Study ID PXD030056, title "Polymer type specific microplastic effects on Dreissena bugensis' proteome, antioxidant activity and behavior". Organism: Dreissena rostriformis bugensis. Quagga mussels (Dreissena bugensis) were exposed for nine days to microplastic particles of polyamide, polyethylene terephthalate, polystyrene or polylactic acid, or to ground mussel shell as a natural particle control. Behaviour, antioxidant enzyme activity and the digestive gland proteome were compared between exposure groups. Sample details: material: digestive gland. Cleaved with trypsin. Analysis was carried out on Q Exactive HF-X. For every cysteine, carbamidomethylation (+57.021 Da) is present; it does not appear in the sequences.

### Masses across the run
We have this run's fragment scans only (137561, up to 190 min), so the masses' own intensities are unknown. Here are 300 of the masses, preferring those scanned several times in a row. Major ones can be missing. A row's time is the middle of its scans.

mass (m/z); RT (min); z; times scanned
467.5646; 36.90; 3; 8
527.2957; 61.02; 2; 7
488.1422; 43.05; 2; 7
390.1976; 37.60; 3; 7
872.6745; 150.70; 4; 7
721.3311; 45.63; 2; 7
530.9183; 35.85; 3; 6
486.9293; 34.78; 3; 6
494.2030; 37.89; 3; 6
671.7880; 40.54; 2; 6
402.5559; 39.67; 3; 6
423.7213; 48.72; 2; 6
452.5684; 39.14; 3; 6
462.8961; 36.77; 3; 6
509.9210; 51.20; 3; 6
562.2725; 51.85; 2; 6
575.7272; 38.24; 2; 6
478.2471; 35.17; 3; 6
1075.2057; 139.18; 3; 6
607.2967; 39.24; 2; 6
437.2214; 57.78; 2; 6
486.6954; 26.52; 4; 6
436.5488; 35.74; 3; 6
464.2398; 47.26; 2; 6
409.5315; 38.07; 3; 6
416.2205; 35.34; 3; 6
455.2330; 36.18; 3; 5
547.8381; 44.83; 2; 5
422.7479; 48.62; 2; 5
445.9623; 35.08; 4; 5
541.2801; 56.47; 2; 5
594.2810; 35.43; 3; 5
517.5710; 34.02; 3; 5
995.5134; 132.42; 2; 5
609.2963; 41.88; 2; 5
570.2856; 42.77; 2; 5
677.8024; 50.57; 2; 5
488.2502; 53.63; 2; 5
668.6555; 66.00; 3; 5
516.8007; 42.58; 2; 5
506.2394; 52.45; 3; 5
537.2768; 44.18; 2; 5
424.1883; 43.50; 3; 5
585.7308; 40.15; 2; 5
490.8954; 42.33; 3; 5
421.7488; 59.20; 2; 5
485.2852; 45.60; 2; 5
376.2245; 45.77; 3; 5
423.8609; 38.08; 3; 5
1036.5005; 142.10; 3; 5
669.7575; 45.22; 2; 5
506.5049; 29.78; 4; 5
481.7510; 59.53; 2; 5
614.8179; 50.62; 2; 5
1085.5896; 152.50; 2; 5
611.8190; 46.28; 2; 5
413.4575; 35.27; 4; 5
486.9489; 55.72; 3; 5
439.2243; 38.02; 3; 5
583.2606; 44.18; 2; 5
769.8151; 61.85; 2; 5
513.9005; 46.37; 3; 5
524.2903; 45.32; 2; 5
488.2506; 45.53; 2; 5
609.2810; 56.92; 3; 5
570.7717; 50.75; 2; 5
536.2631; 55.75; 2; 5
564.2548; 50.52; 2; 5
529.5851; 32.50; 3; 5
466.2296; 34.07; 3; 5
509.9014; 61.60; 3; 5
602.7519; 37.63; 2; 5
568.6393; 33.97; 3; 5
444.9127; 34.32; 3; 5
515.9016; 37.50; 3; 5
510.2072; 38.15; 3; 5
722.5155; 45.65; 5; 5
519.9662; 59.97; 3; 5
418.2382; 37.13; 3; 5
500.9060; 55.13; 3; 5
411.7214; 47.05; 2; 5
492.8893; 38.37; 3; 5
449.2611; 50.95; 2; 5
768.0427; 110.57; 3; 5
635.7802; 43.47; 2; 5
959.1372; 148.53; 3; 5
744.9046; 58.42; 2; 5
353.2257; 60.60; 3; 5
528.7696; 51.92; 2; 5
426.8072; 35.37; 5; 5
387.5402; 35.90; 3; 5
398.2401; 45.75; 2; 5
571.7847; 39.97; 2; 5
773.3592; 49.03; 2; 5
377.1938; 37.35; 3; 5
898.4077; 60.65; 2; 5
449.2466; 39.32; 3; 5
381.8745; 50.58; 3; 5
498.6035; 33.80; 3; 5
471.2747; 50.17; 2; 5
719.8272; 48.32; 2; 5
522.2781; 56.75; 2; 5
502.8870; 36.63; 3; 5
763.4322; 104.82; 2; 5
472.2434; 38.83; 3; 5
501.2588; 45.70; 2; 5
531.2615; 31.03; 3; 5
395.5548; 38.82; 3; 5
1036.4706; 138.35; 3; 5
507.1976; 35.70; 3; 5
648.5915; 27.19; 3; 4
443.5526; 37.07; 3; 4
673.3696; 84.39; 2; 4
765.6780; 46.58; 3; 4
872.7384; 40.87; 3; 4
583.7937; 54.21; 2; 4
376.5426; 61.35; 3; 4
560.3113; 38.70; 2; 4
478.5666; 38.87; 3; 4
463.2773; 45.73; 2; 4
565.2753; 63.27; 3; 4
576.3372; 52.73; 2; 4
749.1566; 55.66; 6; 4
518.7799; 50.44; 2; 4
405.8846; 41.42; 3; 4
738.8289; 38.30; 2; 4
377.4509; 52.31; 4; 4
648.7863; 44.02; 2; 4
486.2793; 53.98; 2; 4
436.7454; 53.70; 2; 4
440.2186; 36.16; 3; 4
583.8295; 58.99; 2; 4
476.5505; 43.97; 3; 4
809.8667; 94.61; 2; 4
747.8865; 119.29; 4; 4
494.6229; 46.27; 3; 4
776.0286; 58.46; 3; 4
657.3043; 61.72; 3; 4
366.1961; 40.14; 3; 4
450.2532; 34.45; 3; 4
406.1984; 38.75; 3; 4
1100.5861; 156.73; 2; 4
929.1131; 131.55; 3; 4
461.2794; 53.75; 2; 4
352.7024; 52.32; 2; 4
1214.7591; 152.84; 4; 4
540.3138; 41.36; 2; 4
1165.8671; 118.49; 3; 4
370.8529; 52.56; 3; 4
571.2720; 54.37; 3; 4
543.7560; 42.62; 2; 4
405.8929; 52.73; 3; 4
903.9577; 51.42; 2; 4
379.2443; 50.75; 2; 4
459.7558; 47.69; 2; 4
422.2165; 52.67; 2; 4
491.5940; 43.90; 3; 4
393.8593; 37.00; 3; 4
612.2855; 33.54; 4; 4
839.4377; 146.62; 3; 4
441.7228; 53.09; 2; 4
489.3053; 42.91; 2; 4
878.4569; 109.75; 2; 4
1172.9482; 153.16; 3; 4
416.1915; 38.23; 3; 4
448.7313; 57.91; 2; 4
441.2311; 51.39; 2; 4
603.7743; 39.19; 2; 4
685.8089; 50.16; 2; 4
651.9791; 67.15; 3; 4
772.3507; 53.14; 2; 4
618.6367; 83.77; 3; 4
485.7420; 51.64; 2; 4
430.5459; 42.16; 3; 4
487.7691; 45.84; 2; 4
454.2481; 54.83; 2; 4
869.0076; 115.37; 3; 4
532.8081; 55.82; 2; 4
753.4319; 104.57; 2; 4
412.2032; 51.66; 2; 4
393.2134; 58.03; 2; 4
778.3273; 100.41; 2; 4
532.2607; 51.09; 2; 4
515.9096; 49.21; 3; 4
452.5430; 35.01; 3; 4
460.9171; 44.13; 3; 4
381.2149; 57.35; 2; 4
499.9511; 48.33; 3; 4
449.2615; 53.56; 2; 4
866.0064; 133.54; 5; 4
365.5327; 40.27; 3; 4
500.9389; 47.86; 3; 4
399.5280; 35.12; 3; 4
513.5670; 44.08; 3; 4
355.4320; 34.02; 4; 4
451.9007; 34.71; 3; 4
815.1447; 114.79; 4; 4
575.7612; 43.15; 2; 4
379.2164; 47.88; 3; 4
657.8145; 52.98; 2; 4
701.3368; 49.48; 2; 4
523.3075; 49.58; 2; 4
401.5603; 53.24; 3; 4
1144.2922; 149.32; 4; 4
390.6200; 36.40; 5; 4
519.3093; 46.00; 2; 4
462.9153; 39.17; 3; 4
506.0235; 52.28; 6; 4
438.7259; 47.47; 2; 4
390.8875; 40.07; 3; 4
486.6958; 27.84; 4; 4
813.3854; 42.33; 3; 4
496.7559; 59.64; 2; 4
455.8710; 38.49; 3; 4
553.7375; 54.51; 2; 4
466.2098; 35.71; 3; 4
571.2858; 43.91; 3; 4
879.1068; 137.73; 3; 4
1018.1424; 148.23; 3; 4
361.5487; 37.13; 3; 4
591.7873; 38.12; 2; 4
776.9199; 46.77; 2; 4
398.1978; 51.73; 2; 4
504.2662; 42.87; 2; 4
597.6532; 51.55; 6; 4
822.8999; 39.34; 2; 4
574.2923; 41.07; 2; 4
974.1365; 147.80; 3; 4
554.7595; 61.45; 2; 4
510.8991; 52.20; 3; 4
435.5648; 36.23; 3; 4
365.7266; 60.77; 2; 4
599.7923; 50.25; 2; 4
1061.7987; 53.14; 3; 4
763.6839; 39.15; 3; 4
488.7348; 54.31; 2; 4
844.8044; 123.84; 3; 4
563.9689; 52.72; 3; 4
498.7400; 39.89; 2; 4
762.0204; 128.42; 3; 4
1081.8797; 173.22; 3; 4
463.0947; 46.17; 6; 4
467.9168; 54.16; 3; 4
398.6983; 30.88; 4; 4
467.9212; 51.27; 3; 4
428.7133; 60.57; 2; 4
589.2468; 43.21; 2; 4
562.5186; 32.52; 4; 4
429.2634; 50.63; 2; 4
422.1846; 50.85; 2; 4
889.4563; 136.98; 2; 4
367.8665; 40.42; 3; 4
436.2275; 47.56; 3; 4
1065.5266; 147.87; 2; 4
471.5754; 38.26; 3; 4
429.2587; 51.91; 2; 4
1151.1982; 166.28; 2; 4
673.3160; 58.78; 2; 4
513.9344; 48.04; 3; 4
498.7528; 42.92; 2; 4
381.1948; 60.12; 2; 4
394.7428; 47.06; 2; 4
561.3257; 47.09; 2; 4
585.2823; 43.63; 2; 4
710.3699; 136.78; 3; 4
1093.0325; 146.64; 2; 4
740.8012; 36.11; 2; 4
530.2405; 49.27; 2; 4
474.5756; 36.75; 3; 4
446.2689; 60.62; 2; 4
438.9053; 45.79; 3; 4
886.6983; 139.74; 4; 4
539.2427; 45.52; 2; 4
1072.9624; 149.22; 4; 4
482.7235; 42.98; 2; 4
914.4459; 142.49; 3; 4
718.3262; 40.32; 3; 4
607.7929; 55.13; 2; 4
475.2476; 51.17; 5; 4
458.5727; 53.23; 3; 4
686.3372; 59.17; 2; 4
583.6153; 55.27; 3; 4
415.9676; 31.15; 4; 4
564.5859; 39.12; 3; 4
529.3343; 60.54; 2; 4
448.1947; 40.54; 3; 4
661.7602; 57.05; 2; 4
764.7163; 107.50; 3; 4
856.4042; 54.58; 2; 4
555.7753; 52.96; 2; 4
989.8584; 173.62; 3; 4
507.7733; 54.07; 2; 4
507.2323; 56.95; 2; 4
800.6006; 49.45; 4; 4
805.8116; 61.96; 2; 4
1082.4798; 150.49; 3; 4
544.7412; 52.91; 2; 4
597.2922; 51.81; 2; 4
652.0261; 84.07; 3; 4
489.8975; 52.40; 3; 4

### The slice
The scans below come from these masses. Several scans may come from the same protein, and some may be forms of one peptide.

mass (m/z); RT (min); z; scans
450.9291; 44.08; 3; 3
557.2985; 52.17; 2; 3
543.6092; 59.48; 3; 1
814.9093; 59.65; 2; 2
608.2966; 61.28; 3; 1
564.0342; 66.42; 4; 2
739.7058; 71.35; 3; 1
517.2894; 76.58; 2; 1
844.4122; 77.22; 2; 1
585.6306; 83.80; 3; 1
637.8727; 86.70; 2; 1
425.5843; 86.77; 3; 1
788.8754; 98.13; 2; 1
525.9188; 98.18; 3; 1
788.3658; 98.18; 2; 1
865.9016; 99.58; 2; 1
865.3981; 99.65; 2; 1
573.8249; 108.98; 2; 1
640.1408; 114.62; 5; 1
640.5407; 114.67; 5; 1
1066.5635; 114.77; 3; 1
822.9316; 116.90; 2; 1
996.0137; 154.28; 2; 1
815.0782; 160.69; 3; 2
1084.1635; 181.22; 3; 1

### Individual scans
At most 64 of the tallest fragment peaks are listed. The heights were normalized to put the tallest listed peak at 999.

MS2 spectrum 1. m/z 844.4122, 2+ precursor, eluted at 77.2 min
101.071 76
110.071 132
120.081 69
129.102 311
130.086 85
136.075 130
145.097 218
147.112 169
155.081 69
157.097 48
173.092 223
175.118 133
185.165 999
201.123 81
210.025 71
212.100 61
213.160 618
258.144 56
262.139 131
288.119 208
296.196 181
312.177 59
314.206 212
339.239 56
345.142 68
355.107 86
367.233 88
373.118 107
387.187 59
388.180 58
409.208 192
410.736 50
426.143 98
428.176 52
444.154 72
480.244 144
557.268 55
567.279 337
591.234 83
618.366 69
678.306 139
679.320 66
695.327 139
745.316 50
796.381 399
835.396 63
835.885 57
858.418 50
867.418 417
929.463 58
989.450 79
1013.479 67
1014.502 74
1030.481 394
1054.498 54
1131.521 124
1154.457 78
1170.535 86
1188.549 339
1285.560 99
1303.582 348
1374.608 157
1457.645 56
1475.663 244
What it could be: {"LVTADGTYATQSAFDK": 0.99}
Labelled peaks: 101.071 -> immonium Q, 120.081 -> immonium F, 129.102 -> y1-H2O, 130.086 -> y1-NH3, 136.075 -> immonium Y, 145.097 -> internal TA-CO, 147.112 -> y1, 155.081 -> internal TA-H2O, 173.092 -> internal TA, 185.165 -> a2, 201.123 -> internal VT, 213.160 -> b2, 262.139 -> y2, 288.119 -> internal TAD, 296.196 -> b3-H2O, 314.206 -> b3, 345.142 -> internal TADG, 367.233 -> b4-H2O, 387.187 -> internal VTAD, 388.180 -> internal ATQS, 409.208 -> y3, 480.244 -> y4, 557.268 -> y10-H2O++, 567.279 -> y5, 678.306 -> y6-NH3, 695.327 -> y6, 796.381 -> y7, 867.418 -> y8, 1030.481 -> y9, 1131.521 -> y10, 1170.535 -> y11-H2O, 1188.549 -> y11, 1285.560 -> y12-H2O, 1303.582 -> y12, 1374.608 -> y13, 1457.645 -> y14-H2O, 1475.663 -> y14

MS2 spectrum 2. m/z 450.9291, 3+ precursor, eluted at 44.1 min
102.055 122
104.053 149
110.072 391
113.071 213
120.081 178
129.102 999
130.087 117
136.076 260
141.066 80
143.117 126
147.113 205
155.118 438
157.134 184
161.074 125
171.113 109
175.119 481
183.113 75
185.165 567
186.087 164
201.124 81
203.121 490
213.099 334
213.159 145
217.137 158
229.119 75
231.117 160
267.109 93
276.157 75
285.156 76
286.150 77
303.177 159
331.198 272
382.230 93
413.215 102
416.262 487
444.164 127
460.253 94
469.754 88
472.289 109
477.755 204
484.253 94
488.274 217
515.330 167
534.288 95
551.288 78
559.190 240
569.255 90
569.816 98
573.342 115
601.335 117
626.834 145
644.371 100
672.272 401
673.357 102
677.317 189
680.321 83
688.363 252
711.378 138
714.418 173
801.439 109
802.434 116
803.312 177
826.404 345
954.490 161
What it could be: {"LVALKDVQAHEK": 0.99}
Labelled peaks: 102.055 -> immonium E, 110.072 -> immonium H, 129.102 -> y1-H2O, 130.087 -> y1-NH3, 147.113 -> y1, 185.165 -> a2, 213.159 -> b2, 276.157 -> y2, 413.215 -> y3, 477.755 -> y8++, 484.253 -> y4, 534.288 -> y9++, 569.816 -> y10++, 711.378 -> y6, 826.404 -> y7, 954.490 -> y8

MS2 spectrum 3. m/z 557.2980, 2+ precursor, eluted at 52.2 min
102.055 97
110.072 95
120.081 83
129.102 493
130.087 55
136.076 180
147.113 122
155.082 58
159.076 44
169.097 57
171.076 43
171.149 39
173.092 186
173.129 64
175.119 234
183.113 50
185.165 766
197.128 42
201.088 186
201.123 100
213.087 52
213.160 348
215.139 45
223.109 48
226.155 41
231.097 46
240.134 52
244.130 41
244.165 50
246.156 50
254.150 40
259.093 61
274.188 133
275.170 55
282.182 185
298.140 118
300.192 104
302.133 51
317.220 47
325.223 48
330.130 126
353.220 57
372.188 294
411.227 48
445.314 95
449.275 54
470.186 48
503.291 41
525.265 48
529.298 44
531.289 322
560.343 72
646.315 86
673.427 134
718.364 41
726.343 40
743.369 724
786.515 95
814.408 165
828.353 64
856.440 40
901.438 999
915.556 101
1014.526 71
What it could be: {"VLSAPDQEVR": 0.99}
Labelled peaks: 102.055 -> immonium E, 159.076 -> internal SA, 169.097 -> internal AP, 173.129 -> internal LS-CO, 175.119 -> y1, 183.113 -> internal LS-H2O, 185.165 -> a2, 201.123 -> internal LS, 213.087 -> internal PD, 213.160 -> b2, 274.188 -> y2, 282.182 -> b3-H2O, 300.192 -> b3, 353.220 -> b4-H2O, 372.188 -> y6++, 470.186 -> internal PDQE, 531.289 -> y4, 646.315 -> y5, 726.343 -> y6-NH3, 743.369 -> y6, 814.408 -> y7, 901.438 -> y8, 1014.526 -> y9

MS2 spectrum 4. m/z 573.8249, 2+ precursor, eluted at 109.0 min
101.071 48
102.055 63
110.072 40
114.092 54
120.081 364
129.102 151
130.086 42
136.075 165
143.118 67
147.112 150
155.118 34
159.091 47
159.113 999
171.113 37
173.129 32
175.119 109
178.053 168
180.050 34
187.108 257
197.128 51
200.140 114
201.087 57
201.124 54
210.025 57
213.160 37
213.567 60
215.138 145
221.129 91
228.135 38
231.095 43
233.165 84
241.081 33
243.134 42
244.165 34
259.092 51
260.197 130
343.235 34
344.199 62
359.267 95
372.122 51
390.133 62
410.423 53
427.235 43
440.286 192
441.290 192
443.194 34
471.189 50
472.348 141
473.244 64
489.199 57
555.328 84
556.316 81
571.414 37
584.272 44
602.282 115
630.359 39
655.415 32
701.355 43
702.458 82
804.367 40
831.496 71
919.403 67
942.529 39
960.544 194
What it could be: {"SVEEMVLVLK": 0.99}
Labelled peaks: 102.055 -> immonium E, 129.102 -> y1-H2O, 130.086 -> y1-NH3, 147.112 -> y1, 159.113 -> a2, 187.108 -> b2, 260.197 -> y2, 344.199 -> internal MVL, 359.267 -> y3, 372.122 -> internal EEM-H2O, 390.133 -> internal EEM, 472.348 -> y4, 473.244 -> internal EMVL, 489.199 -> internal VEEM, 571.414 -> y5, 702.458 -> y6, 831.496 -> y7, 942.529 -> y8-H2O, 960.544 -> y8

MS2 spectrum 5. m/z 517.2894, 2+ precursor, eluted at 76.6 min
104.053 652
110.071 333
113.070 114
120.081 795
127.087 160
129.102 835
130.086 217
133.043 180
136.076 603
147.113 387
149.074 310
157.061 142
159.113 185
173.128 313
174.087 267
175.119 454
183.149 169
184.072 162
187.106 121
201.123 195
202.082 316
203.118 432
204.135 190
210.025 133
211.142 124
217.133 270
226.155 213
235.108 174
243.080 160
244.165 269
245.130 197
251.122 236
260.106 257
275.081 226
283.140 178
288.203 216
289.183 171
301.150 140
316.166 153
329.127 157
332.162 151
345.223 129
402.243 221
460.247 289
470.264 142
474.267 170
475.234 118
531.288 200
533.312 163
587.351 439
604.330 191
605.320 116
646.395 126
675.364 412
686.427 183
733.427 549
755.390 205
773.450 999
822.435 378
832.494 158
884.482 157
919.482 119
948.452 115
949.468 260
What it could be: {"NSVSLMLAAK": 0.99}
Labelled peaks: 104.053 -> immonium M, 129.102 -> y1-H2O, 130.086 -> y1-NH3, 147.113 -> y1, 174.087 -> a2, 184.072 -> b2-H2O, 201.123 -> y2-NH3, 202.082 -> b2, 283.140 -> b3-H2O, 289.183 -> y3, 301.150 -> b3, 316.166 -> internal MLA, 332.162 -> internal SLM, 533.312 -> y5, 646.395 -> y6, 733.427 -> y7, 832.494 -> y8

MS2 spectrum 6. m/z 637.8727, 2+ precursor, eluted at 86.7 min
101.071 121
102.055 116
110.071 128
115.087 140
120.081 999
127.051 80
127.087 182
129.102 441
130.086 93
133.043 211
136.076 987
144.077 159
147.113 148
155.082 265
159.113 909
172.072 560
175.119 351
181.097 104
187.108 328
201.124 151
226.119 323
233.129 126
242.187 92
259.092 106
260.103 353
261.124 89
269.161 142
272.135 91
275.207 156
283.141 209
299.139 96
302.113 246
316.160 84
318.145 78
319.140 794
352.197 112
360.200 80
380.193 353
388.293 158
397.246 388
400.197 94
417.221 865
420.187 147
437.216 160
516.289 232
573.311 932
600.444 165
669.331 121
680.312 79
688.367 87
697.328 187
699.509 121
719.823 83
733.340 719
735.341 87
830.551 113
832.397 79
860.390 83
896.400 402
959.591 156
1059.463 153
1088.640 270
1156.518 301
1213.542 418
Relative to scan 4, the neutral mass is about 128.10 Da heavier. Shared peaks include scan 4's b2 and y1. Shifted by that mass: that scan's y2 to 388.293 (y3 here), y4 to 600.444 (y5 here), y5 to 699.509 (y6 here), y6 to 830.551 (y7 here), y7 to 959.591 (y8 here).
What it could be: {"SVEEMVLVLKK": 0.99}
Labelled peaks: 102.055 -> immonium E, 129.102 -> y1-H2O, 130.086 -> y1-NH3, 147.113 -> y1, 159.113 -> a2, 187.108 -> b2, 275.207 -> y2, 388.293 -> y3, 600.444 -> y5, 699.509 -> y6, 830.551 -> y7, 959.591 -> y8, 1088.640 -> y9

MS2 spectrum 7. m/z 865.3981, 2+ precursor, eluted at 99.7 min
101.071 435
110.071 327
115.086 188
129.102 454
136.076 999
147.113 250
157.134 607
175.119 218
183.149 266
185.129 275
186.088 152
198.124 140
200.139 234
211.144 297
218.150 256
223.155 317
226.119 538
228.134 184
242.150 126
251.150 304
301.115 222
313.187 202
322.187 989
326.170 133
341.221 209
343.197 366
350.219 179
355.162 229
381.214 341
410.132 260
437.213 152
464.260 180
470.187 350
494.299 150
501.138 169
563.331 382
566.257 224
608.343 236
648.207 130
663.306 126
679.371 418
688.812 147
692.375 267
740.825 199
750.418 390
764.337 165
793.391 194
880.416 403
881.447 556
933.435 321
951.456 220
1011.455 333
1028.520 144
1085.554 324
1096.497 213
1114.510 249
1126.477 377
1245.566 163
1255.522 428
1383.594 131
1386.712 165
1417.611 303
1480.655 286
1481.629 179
What it could be: {"ALQGDCGFMAANLYAK": 0.90}
Labelled peaks: 101.071 -> immonium Q, 129.102 -> y1-H2O, 136.076 -> immonium Y, 147.113 -> y1, 157.134 -> a2, 185.129 -> b2, 200.139 -> y2-H2O, 218.150 -> y2, 301.115 -> internal QGD, 313.187 -> b3, 381.214 -> y3, 494.299 -> y4, 608.343 -> y5, 679.371 -> y6, 750.418 -> y7, 764.337 -> y14-H2O++, 881.447 -> y8, 1028.520 -> y9, 1085.554 -> y10, 1245.566 -> y11, 1417.611 -> y13

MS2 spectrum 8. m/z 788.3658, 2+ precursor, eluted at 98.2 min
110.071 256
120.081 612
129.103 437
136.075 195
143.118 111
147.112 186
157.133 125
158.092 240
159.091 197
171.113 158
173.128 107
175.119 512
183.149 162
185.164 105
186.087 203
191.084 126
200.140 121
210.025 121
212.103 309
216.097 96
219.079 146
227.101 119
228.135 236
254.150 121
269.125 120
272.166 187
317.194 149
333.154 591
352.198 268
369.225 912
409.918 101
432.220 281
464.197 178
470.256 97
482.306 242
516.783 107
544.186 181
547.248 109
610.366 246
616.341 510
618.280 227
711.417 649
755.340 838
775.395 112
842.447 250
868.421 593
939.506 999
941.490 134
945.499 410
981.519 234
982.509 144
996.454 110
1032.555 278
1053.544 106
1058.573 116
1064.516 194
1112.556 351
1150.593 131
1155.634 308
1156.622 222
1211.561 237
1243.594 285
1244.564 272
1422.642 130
What it could be: {"NAFMMLIHADQER": 0.90}
Labelled peaks: 110.071 -> immonium H, 120.081 -> immonium F, 158.092 -> a2, 175.119 -> y1, 186.087 -> b2, 333.154 -> b3, 432.220 -> y3, 464.197 -> b4, 547.248 -> y4, 618.280 -> y5, 755.340 -> y6, 868.421 -> y7, 981.519 -> y8, 1112.556 -> y9, 1243.594 -> y10
Likely also present: IGLTWHCQTGGPNPMTQLPPR/3 at m/z 787.73, with 171.113 -> b2, 369.225 -> y3, 482.306 -> y4, 610.366 -> y5, 711.417 -> y6, 939.506 -> y8, 1053.544 -> y9, 1211.561 -> b11

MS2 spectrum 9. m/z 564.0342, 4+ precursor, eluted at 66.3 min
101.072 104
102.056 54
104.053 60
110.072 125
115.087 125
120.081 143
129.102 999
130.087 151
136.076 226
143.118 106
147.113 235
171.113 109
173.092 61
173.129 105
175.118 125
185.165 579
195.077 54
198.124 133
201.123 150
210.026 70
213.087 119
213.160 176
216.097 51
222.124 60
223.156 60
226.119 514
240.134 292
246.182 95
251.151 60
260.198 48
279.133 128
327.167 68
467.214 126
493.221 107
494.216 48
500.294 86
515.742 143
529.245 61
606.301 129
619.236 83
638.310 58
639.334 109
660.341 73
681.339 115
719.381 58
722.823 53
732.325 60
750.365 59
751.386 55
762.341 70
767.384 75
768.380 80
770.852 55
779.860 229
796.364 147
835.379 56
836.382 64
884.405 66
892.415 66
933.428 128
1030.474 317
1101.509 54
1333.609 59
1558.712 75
What it could be: {"LVEKPQPQTMAPHDFCNIK": 0.99}
Labelled peaks: 101.072 -> immonium Q, 102.056 -> immonium E, 104.053 -> immonium M, 110.072 -> immonium H, 120.081 -> immonium F, 129.102 -> y1-H2O, 130.087 -> y1-NH3, 147.113 -> y1, 185.165 -> a2, 213.160 -> b2, 260.198 -> y2, 327.167 -> internal PQT, 467.214 -> y7++, 515.742 -> y8++, 529.245 -> internal PQTMA, 681.339 -> y5, 722.823 -> y12-NH3++, 770.852 -> y13-H2O++, 779.860 -> y13++, 796.364 -> y6, 835.379 -> y14-NH3++, 892.415 -> y15++, 933.428 -> y7, 1030.474 -> y8, 1101.509 -> y9, 1333.609 -> y11, 1558.712 -> y13

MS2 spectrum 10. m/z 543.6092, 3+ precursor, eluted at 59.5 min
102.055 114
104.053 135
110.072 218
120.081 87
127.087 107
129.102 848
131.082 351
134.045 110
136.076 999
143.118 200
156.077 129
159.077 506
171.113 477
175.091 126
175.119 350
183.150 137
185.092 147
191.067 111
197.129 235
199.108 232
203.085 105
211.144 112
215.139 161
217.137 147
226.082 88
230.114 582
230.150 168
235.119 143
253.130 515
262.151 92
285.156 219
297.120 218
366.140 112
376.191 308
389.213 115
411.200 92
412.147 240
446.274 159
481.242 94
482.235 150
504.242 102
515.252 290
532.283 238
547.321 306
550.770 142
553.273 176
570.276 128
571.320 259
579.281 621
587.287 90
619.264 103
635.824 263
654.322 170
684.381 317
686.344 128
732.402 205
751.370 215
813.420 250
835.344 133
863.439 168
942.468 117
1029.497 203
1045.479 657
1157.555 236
What it could be: {"SGIPTKPITDDDVDR": 0.90}
Labelled peaks: 175.119 -> y1, 230.150 -> a3, 389.213 -> y3, 504.242 -> y4, 587.287 -> y10++, 619.264 -> y5, 686.344 -> y12++, 835.344 -> y7, 1045.479 -> y9
Likely also present: SAAMLGASEEHTALSR/3 at m/z 544.26, with 159.077 -> b2, 230.114 -> b3, 262.151 -> y2, 446.274 -> y4, 547.321 -> y5, 684.381 -> y6, 813.420 -> y7, 942.468 -> y8, 1029.497 -> y9, 1157.555 -> y11

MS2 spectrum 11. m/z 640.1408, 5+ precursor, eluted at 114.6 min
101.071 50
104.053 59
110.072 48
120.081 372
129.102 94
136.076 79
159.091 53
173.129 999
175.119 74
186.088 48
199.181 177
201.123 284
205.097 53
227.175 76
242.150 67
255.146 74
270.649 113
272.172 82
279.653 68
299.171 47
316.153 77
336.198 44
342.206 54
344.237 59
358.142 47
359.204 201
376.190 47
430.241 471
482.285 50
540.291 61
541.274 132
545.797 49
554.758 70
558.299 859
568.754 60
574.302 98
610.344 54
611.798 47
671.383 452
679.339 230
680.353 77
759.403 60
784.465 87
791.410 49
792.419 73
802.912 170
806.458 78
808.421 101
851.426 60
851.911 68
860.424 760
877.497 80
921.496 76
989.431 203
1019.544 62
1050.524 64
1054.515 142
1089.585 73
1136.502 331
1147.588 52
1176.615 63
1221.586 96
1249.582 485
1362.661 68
What it could be: {"SIFGEDVLANLSIEKPGHLSPDAPVQGHIR": 0.90}
Labelled peaks: 101.071 -> immonium Q, 110.072 -> immonium H, 120.081 -> immonium F, 173.129 -> a2, 175.119 -> y1, 201.123 -> b2, 299.171 -> internal LAN, 482.285 -> y4, 610.344 -> y5, 806.458 -> y7, 877.497 -> y8, 1019.544 -> y19++, 1089.585 -> y10, 1176.615 -> y11
Likely also present: SLDSWRDEFLIQASPR/3 at m/z 640.66, with 272.172 -> y2, 316.153 -> b3, 359.204 -> y3, 430.241 -> y4, 558.299 -> y5, 671.383 -> y6, 784.465 -> y7, 989.431 -> b8, 1136.502 -> b9, 1249.582 -> b10, 1362.661 -> b11

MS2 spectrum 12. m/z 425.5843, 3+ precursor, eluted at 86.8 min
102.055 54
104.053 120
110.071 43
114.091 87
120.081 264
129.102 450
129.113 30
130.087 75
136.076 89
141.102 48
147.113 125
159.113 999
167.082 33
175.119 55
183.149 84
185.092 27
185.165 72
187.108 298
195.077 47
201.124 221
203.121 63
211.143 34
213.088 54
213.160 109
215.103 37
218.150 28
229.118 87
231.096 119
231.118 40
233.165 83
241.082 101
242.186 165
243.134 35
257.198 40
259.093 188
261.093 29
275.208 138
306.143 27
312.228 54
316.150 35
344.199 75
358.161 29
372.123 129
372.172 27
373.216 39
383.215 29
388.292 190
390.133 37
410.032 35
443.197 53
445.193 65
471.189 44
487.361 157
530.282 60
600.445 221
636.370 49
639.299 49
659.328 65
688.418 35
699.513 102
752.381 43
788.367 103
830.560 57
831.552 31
The same neutral mass as scan 6, in a different charge state and at about the same time. Shared peaks include scan 6's b2, y1, y2, y3, y5, y6 and y7.
What it could be: {"SVEEMVLVLKK": 0.99}
Labelled peaks: 102.055 -> immonium E, 104.053 -> immonium M, 129.102 -> y1-H2O, 130.087 -> y1-NH3, 147.113 -> y1, 159.113 -> a2, 185.165 -> internal VL-CO, 187.108 -> b2, 201.124 -> internal VE-CO, 203.121 -> internal MV-CO, 213.160 -> internal VL, 229.118 -> internal VE, 231.096 -> internal EE-CO, 231.118 -> internal MV, 241.082 -> internal EE-H2O, 242.186 -> internal LK, 257.198 -> y2-H2O, 259.093 -> internal EE, 261.093 -> internal EM, 275.208 -> y2, 312.228 -> internal VLV, 316.150 -> b3, 344.199 -> internal MVL, 358.161 -> internal VEE, 372.123 -> internal EEM-H2O, 388.292 -> y3, 390.133 -> internal EEM, 445.193 -> b4, 487.361 -> y4, 600.445 -> y5, 699.513 -> y6, 830.560 -> y7

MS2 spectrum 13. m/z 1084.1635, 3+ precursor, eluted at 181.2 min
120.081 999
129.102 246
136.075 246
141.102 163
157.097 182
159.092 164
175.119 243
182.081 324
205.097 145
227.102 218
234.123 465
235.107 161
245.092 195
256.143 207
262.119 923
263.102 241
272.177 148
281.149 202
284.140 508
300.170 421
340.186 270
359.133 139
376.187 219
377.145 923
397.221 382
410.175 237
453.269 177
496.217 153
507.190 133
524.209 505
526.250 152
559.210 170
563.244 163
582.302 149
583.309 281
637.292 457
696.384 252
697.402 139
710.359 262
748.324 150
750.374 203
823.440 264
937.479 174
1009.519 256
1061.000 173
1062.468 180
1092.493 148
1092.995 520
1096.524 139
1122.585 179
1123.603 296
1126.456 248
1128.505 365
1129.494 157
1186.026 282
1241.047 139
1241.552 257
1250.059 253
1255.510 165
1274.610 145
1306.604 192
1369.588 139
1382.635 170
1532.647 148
What it could be: {"NFDFLIQDAPELIAEYLEGEQ(deam)DM(ox)SCKR via the M+2 peak": 0.70, "NFDFLIQ(deam)DAPELIAEYLEGEQDM(ox)SCKR via the M+2 peak": 0.20}
Labelled peaks, assuming the first: 120.081 -> immonium F, 136.075 -> immonium Y, 175.119 -> y1, 227.102 -> internal PE, 234.123 -> a2, 235.107 -> internal FD-CO, 245.092 -> b2-NH3, 262.119 -> b2, 263.102 -> internal FD, 340.186 -> internal PEL, 359.133 -> b3-H2O, 376.187 -> internal DFL, 377.145 -> b3, 453.269 -> internal PELI, 496.217 -> a4, 507.190 -> b4-NH3, 524.209 -> b4, 637.292 -> b5, 750.374 -> b6, 1061.000 -> y18-CH4SO++, 1092.995 -> y18++, 1128.505 -> y19++, 1186.026 -> y20++, 1241.047 -> y21-H2O++, 1241.552 -> y21-NH3++, 1250.059 -> y21++, 1306.604 -> y22++, 1369.588 -> y11, 1532.647 -> y12

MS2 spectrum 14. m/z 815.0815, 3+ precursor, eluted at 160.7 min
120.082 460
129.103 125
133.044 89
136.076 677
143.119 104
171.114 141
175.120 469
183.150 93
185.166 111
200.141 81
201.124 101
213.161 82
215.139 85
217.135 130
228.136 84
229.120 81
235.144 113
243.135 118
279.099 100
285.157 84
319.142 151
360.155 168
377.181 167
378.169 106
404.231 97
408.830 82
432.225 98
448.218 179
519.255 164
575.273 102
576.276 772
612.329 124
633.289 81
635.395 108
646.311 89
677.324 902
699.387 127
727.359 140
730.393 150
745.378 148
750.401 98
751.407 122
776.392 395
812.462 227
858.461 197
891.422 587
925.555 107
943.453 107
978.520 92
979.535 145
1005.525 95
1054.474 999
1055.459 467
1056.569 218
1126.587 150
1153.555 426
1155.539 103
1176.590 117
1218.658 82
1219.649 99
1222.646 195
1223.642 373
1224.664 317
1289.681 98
What it could be: {"VASTESGIIFGNIVYDVTGAASDR via the M+1 peak": 0.99}
Labelled peaks: 120.082 -> immonium F, 136.076 -> immonium Y, 143.119 -> a2, 171.114 -> b2, 175.120 -> y1, 185.166 -> internal IV-CO, 200.141 -> internal NI-CO, 201.124 -> internal VT, 213.161 -> internal IV, 228.136 -> internal NI, 279.099 -> internal YD, 285.157 -> internal GNI, 319.142 -> internal FGN, 360.155 -> y3-NH3, 377.181 -> y3, 378.169 -> internal VYD, 432.225 -> internal IFGN, 448.218 -> y4, 519.255 -> y5, 575.273 -> b6, 576.276 -> y6, 677.324 -> y7, 727.359 -> b8-H2O, 745.378 -> b8, 776.392 -> y8, 858.461 -> b9, 891.422 -> y9, 1005.525 -> b10, 1153.555 -> y11, 1176.590 -> b12, 1289.681 -> b13

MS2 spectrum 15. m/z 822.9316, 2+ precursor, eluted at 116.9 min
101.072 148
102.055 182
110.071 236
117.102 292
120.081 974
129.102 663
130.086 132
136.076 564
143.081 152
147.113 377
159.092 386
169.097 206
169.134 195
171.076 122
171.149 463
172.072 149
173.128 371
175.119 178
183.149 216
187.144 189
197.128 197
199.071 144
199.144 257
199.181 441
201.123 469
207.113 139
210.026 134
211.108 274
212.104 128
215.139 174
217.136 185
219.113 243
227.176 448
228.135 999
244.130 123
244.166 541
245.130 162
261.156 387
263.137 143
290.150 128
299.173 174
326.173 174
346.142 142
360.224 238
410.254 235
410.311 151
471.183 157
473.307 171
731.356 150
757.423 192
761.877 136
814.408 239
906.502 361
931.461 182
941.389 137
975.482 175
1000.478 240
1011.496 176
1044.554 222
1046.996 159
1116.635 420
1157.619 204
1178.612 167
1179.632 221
What it could be: {"VQADDPISFAQLVNK": 0.99}
Labelled peaks: 101.072 -> immonium Q, 120.081 -> immonium F, 129.102 -> y1-H2O, 130.086 -> y1-NH3, 147.113 -> y1, 211.108 -> b2-NH3, 228.135 -> b2, 244.130 -> y2-NH3, 261.156 -> y2, 299.173 -> b3, 326.173 -> internal DPI, 360.224 -> y3, 473.307 -> y4, 814.408 -> precursor-NH3++, 906.502 -> y8, 1116.635 -> y10

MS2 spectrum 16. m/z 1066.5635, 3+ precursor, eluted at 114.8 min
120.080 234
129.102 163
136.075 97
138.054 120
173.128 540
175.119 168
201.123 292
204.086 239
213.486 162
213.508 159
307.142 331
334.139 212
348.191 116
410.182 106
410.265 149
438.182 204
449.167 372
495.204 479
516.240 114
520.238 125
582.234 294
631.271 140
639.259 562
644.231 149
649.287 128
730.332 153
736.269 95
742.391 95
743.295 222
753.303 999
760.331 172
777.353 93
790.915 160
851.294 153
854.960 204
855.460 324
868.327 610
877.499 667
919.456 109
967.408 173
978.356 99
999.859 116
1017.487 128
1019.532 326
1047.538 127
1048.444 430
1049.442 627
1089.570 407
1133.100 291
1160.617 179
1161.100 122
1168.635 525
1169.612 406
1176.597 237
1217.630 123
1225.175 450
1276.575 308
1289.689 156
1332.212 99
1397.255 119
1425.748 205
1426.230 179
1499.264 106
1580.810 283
What it could be: {"SIFGEDVLANLSIEKPGHLSPDAPVQGHIR via the M+1 peak": 0.99}
Labelled peaks: 120.080 -> immonium F, 173.128 -> a2, 175.119 -> y1, 201.123 -> b2, 334.139 -> internal FGE, 348.191 -> b3, 449.167 -> internal FGED, 516.240 -> b5-H2O, 631.271 -> b6-H2O, 649.287 -> b6, 730.332 -> b7-H2O, 742.391 -> y14++, 790.915 -> y15++, 854.960 -> y16++, 855.460 -> y16++ iso1, 877.499 -> y8, 1019.532 -> y19++, 1089.570 -> y10, 1133.100 -> y21++, 1160.617 -> b22++, 1168.635 -> y22++, 1176.597 -> y11, 1225.175 -> y23++, 1289.689 -> y12, 1332.212 -> y25++, 1580.810 -> y15

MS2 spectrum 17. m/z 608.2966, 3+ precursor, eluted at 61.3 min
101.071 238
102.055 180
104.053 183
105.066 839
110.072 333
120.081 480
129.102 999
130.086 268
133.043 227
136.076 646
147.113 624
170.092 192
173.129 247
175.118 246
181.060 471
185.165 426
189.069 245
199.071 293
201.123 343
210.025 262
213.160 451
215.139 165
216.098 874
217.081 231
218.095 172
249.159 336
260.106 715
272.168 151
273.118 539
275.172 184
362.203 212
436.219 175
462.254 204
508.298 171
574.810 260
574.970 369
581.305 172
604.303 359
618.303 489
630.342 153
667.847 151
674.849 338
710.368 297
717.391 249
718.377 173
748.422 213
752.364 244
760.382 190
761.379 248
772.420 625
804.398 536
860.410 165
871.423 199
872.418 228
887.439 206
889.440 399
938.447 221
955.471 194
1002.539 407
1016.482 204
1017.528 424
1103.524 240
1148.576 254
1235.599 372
What it could be: {"SQGMALSMGDKINQSQK": 0.99}
Labelled peaks: 101.071 -> immonium Q, 104.053 -> immonium M, 129.102 -> y1-H2O, 130.086 -> y1-NH3, 147.113 -> y1, 199.071 -> b2-NH3, 216.098 -> b2, 260.106 -> internal GMA, 273.118 -> b3, 275.172 -> y2, 362.203 -> y3, 604.303 -> y5, 618.303 -> y11++, 674.849 -> y12++, 710.368 -> y13++, 717.391 -> y6, 804.398 -> y15++, 1017.528 -> y9, 1148.576 -> y10, 1235.599 -> y11

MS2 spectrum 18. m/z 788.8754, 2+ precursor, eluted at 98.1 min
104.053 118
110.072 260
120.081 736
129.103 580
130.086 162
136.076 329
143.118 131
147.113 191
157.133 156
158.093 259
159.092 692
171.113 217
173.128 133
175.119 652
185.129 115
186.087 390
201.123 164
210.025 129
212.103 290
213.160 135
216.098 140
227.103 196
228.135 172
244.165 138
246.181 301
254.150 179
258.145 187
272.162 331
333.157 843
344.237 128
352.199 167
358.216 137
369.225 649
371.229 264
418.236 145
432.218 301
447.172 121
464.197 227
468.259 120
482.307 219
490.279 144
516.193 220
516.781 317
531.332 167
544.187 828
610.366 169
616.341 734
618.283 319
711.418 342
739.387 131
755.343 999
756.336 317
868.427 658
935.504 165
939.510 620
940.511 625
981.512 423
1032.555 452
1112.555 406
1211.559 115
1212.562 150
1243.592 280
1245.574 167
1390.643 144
What it could be: {"NAFMMLIHADQER via the M+1 peak": 0.99}
Labelled peaks: 104.053 -> immonium M, 110.072 -> immonium H, 120.081 -> immonium F, 158.093 -> a2, 175.119 -> y1, 186.087 -> b2, 333.157 -> b3, 358.216 -> internal MLI, 432.218 -> y3, 447.172 -> b4-NH3, 464.197 -> b4, 618.283 -> y5, 755.343 -> y6, 868.427 -> y7, 981.512 -> y8, 1112.555 -> y9, 1243.592 -> y10, 1390.643 -> y11

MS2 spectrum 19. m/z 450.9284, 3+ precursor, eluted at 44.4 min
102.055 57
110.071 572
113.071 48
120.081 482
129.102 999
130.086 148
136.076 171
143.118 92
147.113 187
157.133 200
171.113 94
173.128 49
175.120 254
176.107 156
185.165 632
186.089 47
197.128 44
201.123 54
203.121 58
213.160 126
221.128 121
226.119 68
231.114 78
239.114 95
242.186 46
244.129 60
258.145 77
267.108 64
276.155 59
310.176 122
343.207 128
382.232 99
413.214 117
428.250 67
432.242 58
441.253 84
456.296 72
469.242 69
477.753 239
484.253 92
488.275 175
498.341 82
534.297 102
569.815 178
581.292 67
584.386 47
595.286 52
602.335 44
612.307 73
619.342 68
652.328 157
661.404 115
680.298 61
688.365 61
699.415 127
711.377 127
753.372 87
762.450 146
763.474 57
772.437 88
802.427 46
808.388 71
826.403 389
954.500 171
Same precursor as scan 2 and at about the same time. The peaks in common include that scan's y3, y4, y6, y7, y8, y8++, y9++ and y10++.
What it could be: {"LVALKDVQAHEK": 0.99}
Labelled peaks: 102.055 -> immonium E, 110.071 -> immonium H, 129.102 -> y1-H2O, 130.086 -> y1-NH3, 147.113 -> y1, 185.165 -> a2, 213.160 -> b2, 258.145 -> y2-H2O, 276.155 -> y2, 413.214 -> y3, 428.250 -> internal ALKD, 469.242 -> y8-NH3++, 477.753 -> y8++, 484.253 -> y4, 534.297 -> y9++, 569.815 -> y10++, 595.286 -> y5-NH3, 612.307 -> y5, 619.342 -> y11++, 711.377 -> y6, 808.388 -> y7-H2O, 826.403 -> y7, 954.500 -> y8

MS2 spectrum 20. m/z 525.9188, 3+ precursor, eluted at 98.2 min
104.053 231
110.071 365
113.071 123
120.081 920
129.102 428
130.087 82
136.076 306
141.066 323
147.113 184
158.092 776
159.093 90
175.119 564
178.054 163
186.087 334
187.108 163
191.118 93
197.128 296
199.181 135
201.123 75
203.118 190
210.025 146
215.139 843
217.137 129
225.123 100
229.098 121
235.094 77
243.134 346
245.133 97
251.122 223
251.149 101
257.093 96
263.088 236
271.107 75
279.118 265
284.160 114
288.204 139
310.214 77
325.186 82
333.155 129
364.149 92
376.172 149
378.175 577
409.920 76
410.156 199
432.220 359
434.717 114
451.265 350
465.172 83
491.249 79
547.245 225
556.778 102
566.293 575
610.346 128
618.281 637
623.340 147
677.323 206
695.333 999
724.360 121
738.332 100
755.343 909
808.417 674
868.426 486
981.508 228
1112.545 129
The same neutral mass as scan 8, in a different charge state and at about the same time. Shared peaks include that scan's y1, y3, y4, y5, y6, y7, y8 and y9.
What it could be: {"NAFMMLIHADQER": 0.99}
Labelled peaks: 104.053 -> immonium M, 110.071 -> immonium H, 120.081 -> immonium F, 158.092 -> a2, 175.119 -> y1, 186.087 -> b2, 217.137 -> internal ML-CO, 235.094 -> internal MM-CO, 245.133 -> internal ML, 251.122 -> internal FM-CO, 251.149 -> internal IH, 263.088 -> internal MM, 279.118 -> internal FM, 333.155 -> b3, 376.172 -> internal MML, 378.175 -> y6++, 410.156 -> internal FMM, 432.220 -> y3, 434.717 -> y7++, 547.245 -> y4, 556.778 -> y9++, 618.281 -> y5, 755.343 -> y6, 868.426 -> y7, 981.508 -> y8, 1112.545 -> y9

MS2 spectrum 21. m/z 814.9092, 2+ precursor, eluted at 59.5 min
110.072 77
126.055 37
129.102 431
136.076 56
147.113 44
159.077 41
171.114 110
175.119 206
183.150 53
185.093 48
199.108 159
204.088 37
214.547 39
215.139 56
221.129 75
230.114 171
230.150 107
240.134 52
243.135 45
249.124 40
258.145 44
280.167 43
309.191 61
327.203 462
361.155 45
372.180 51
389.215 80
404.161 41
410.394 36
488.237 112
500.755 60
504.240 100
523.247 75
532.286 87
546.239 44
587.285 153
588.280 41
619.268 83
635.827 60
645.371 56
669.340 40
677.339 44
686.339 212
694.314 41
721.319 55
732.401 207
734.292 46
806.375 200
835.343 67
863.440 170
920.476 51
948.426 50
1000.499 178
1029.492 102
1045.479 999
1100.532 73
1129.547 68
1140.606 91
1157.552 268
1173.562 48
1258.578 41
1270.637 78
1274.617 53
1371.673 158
The same neutral mass as scan 10, in a different charge state and at about the same time. The peaks in common include that scan's y1, y3, y4, y5, y7, y9, y10++ and y12++.
What it could be: {"SGIPTKPITDDDVDR": 0.99}
Labelled peaks: 175.119 -> y1, 230.150 -> a3, 240.134 -> b3-H2O, 258.145 -> b3, 309.191 -> internal PTK-H2O, 327.203 -> internal PTK, 389.215 -> y3, 504.240 -> y4, 523.247 -> y9++, 587.285 -> y10++, 619.268 -> y5, 677.339 -> y12-H2O++, 686.339 -> y12++, 734.292 -> y6, 835.343 -> y7, 948.426 -> y8, 1045.479 -> y9, 1173.562 -> y10, 1274.617 -> y11, 1371.673 -> y12
Likely also present: SAAMLGASEEHTALSR/2 at m/z 815.89, with 159.077 -> b2, 230.114 -> b3, 361.155 -> b4, 1029.492 -> y9, 1100.532 -> y10, 1157.552 -> y11, 1270.637 -> y12

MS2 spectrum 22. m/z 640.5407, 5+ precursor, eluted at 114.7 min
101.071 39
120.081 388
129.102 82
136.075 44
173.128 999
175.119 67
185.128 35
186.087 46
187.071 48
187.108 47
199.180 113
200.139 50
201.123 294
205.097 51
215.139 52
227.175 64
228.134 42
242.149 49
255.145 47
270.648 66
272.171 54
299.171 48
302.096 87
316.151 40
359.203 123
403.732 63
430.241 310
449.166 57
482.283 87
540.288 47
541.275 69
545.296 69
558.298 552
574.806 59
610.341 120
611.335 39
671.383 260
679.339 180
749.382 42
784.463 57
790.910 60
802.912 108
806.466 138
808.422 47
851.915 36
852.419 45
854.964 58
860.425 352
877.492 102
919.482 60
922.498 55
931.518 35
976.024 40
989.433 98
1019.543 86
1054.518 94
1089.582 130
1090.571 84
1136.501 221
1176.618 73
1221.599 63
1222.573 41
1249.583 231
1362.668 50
What it could be: {"SIFGEDVLANLSIEKPGHLSPDAPVQGHIR via the M+2 peak": 0.80, "SIFGEDVLAN(deam)LSIEKPGHLSPDAPVQGHIR via the M+1 peak": 0.10}
Labelled peaks, assuming the first: 101.071 -> immonium Q, 120.081 -> immonium F, 173.128 -> a2, 175.119 -> y1, 201.123 -> b2, 299.171 -> internal LAN, 302.096 -> internal GED, 403.732 -> y7++, 449.166 -> internal FGED, 482.283 -> y4, 545.296 -> y10++, 610.341 -> y5, 790.910 -> y15++, 806.466 -> y7, 854.964 -> y16++, 877.492 -> y8, 919.482 -> y17++, 976.024 -> y18++, 1019.543 -> y19++, 1089.582 -> y10, 1176.618 -> y11

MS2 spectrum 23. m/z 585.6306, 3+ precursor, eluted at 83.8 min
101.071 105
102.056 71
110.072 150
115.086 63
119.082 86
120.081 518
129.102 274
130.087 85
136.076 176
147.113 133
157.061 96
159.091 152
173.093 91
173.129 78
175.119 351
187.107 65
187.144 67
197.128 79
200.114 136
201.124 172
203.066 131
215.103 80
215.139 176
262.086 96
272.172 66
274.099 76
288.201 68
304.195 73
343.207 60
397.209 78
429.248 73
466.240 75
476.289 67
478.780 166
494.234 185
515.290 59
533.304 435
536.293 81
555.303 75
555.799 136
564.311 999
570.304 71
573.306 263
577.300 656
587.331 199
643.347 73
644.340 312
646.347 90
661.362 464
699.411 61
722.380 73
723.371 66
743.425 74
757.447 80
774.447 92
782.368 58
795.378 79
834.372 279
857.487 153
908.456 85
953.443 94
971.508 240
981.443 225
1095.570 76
What it could be: {"DLQHPNEFIQGSTLR": 0.99}
Labelled peaks: 101.071 -> immonium Q, 102.056 -> immonium E, 110.072 -> immonium H, 120.081 -> immonium F, 175.119 -> y1, 201.124 -> a2, 288.201 -> y2, 466.240 -> a4, 476.289 -> y4, 494.234 -> b4, 515.290 -> y5-H2O, 533.304 -> y5, 643.347 -> y6-H2O, 644.340 -> y6-NH3, 661.362 -> y6, 774.447 -> y7, 782.368 -> b14-NH3++, 834.372 -> b7, 953.443 -> a8, 981.443 -> b8

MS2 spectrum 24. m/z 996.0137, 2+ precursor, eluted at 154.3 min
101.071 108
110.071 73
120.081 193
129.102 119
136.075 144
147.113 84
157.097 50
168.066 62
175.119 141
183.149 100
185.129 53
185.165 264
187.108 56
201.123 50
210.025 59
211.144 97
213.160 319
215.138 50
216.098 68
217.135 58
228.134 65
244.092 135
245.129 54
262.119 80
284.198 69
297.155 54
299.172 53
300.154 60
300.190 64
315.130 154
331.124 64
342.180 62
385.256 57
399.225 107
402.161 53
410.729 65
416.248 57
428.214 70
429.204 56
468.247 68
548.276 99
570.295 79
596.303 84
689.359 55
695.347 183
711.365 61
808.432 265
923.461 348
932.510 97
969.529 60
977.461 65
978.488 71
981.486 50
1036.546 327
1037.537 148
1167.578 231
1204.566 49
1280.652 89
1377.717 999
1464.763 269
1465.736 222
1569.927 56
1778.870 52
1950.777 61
What it could be: {"VLADQSPLMLDIFNTASR": 0.99}
Labelled peaks: 101.071 -> immonium Q, 120.081 -> immonium F, 175.119 -> y1, 183.149 -> internal PL-CO, 185.129 -> internal LA, 185.165 -> a2, 211.144 -> internal PL, 213.160 -> b2, 216.098 -> internal QS, 217.135 -> internal LM-CO, 244.092 -> internal DQ, 245.129 -> internal LM, 262.119 -> internal FN, 284.198 -> b3, 300.154 -> internal LAD, 315.130 -> internal ADQ, 331.124 -> internal DQS, 399.225 -> b4, 402.161 -> internal ADQS, 428.214 -> internal LADQ, 548.276 -> y5, 570.295 -> internal PLMLD, 596.303 -> b6-H2O, 689.359 -> y12++, 695.347 -> y6, 711.365 -> b7, 808.432 -> y7, 923.461 -> y8, 1036.546 -> y9, 1167.578 -> y10, 1280.652 -> y11, 1377.717 -> y12, 1464.763 -> y13, 1778.870 -> y16

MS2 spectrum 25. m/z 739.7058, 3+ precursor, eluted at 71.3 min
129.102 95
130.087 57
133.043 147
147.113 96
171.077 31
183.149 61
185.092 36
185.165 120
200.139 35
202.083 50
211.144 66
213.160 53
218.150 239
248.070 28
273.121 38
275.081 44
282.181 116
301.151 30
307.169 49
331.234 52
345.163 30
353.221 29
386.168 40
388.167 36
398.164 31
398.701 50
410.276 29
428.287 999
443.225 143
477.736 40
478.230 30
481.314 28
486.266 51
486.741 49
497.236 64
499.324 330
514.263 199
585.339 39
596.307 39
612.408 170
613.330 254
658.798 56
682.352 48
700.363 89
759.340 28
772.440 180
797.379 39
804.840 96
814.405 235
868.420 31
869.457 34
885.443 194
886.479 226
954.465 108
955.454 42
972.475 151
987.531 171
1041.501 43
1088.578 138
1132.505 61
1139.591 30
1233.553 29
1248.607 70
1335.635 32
What it could be: {"LVTADGTYATQSAFDKTSNVK": 0.60, "other": 0.40}
Labelled peaks: 129.102 -> y1-H2O, 130.087 -> y1-NH3, 147.113 -> y1, 185.165 -> a2, 213.160 -> b2

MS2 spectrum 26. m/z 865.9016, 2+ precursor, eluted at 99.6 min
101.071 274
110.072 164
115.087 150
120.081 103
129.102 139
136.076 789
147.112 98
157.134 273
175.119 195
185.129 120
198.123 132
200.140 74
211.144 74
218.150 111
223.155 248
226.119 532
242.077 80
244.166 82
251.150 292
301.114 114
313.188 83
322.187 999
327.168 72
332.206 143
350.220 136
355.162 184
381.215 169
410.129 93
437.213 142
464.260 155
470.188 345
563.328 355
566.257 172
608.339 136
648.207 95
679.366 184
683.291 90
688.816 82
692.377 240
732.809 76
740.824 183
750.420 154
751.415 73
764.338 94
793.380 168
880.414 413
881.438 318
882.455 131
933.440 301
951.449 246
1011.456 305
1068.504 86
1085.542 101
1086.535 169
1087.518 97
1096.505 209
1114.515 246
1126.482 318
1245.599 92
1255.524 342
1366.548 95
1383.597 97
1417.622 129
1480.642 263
What it could be: {"ALQGDCGFMAANLYAK via the M+1 peak": 0.98}
Labelled peaks: 101.071 -> immonium Q, 120.081 -> immonium F, 129.102 -> y1-H2O, 136.076 -> immonium Y, 147.112 -> y1, 157.134 -> a2, 185.129 -> b2, 200.140 -> y2-H2O, 218.150 -> y2, 301.114 -> internal QGD, 313.188 -> b3, 381.215 -> y3, 608.339 -> y5, 679.366 -> y6, 750.420 -> y7, 764.338 -> y14-H2O++, 1068.504 -> y10-NH3, 1085.542 -> y10, 1417.622 -> y13

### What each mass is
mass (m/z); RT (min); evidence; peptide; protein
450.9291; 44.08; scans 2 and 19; LVALKDVQAHEK; Coatomer subunit beta (A0A9D4HM55)
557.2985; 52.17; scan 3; VLSAPDQEVR; Coatomer subunit beta (A0A9D4HM55)
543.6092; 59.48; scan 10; SGIPTKPITDDDVDR; Coatomer subunit beta (A0A9D4HM55)
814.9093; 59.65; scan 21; SGIPTKPITDDDVDR; Coatomer subunit beta (A0A9D4HM55)
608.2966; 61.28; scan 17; SQGMALSMGDKINQSQK; Coatomer subunit beta (A0A9D4HM55)
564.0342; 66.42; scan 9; LVEKPQPQTMAPHDFCNIK; Coatomer subunit beta (A0A9D4HM55)
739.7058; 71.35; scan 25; LVTADGTYATQSAFDKTSNVK (uncertain); Coatomer subunit beta (A0A9D4HM55), if the peptide is right
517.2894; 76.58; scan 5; NSVSLMLAAK; Coatomer subunit beta (A0A9D4HM55)
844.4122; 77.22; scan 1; LVTADGTYATQSAFDK; Coatomer subunit beta (A0A9D4HM55)
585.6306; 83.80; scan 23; DLQHPNEFIQGSTLR; Coatomer subunit beta (A0A9D4HM55)
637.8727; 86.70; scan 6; SVEEMVLVLKK; Coatomer subunit beta (A0A9D4HM55)
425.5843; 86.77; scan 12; SVEEMVLVLKK; Coatomer subunit beta (A0A9D4HM55)
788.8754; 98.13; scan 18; NAFMMLIHADQER via the M+1 peak; Coatomer subunit beta (A0A9D4HM55)
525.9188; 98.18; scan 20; NAFMMLIHADQER; Coatomer subunit beta (A0A9D4HM55)
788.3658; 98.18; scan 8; NAFMMLIHADQER; Coatomer subunit beta (A0A9D4HM55)
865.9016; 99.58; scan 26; ALQGDCGFMAANLYAK via the M+1 peak; Coatomer subunit beta (A0A9D4HM55)
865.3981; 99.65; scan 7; ALQGDCGFMAANLYAK; Coatomer subunit beta (A0A9D4HM55)
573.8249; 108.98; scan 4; SVEEMVLVLK; Coatomer subunit beta (A0A9D4HM55)
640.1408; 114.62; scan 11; SIFGEDVLANLSIEKPGHLSPDAPVQGHIR; Coatomer subunit beta (A0A9D4HM55)
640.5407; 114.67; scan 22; SIFGEDVLANLSIEKPGHLSPDAPVQGHIR via the M+2 peak (uncertain); Coatomer subunit beta (A0A9D4HM55)
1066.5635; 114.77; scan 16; SIFGEDVLANLSIEKPGHLSPDAPVQGHIR via the M+1 peak; Coatomer subunit beta (A0A9D4HM55)
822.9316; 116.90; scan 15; VQADDPISFAQLVNK; Coatomer subunit beta (A0A9D4HM55)
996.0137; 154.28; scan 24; VLADQSPLMLDIFNTASR; Coatomer subunit beta (A0A9D4HM55)
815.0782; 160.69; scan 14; VASTESGIIFGNIVYDVTGAASDR via the M+1 peak; Coatomer subunit beta (A0A9D4HM55)
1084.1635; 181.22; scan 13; NFDFLIQDAPELIAEYLEGEQ(deam)DM(ox)SCKR via the M+2 peak (uncertain); Coatomer subunit beta (A0A9D4HM55)

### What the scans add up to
- Scans 1, 2, 3, 4, 5, 6, 7, 8, 9, 10, 11, 12, 13, 14, 15, 16, 17, 18, 19, 20, 21, 22, 23, 24 and 26: 17 peptides of Coatomer subunit beta (DPMN_050297, A0A9D4HM55, Dreissena polymorpha). These scans cover residues 151-165, 208-247, 348-359, 371-380, 395-405, 557-572, 640-654, 661-688, 706-720, 809-827, 832-855, 924-969 and 974-990 of its 999 residues. Scan 25 may belong here too.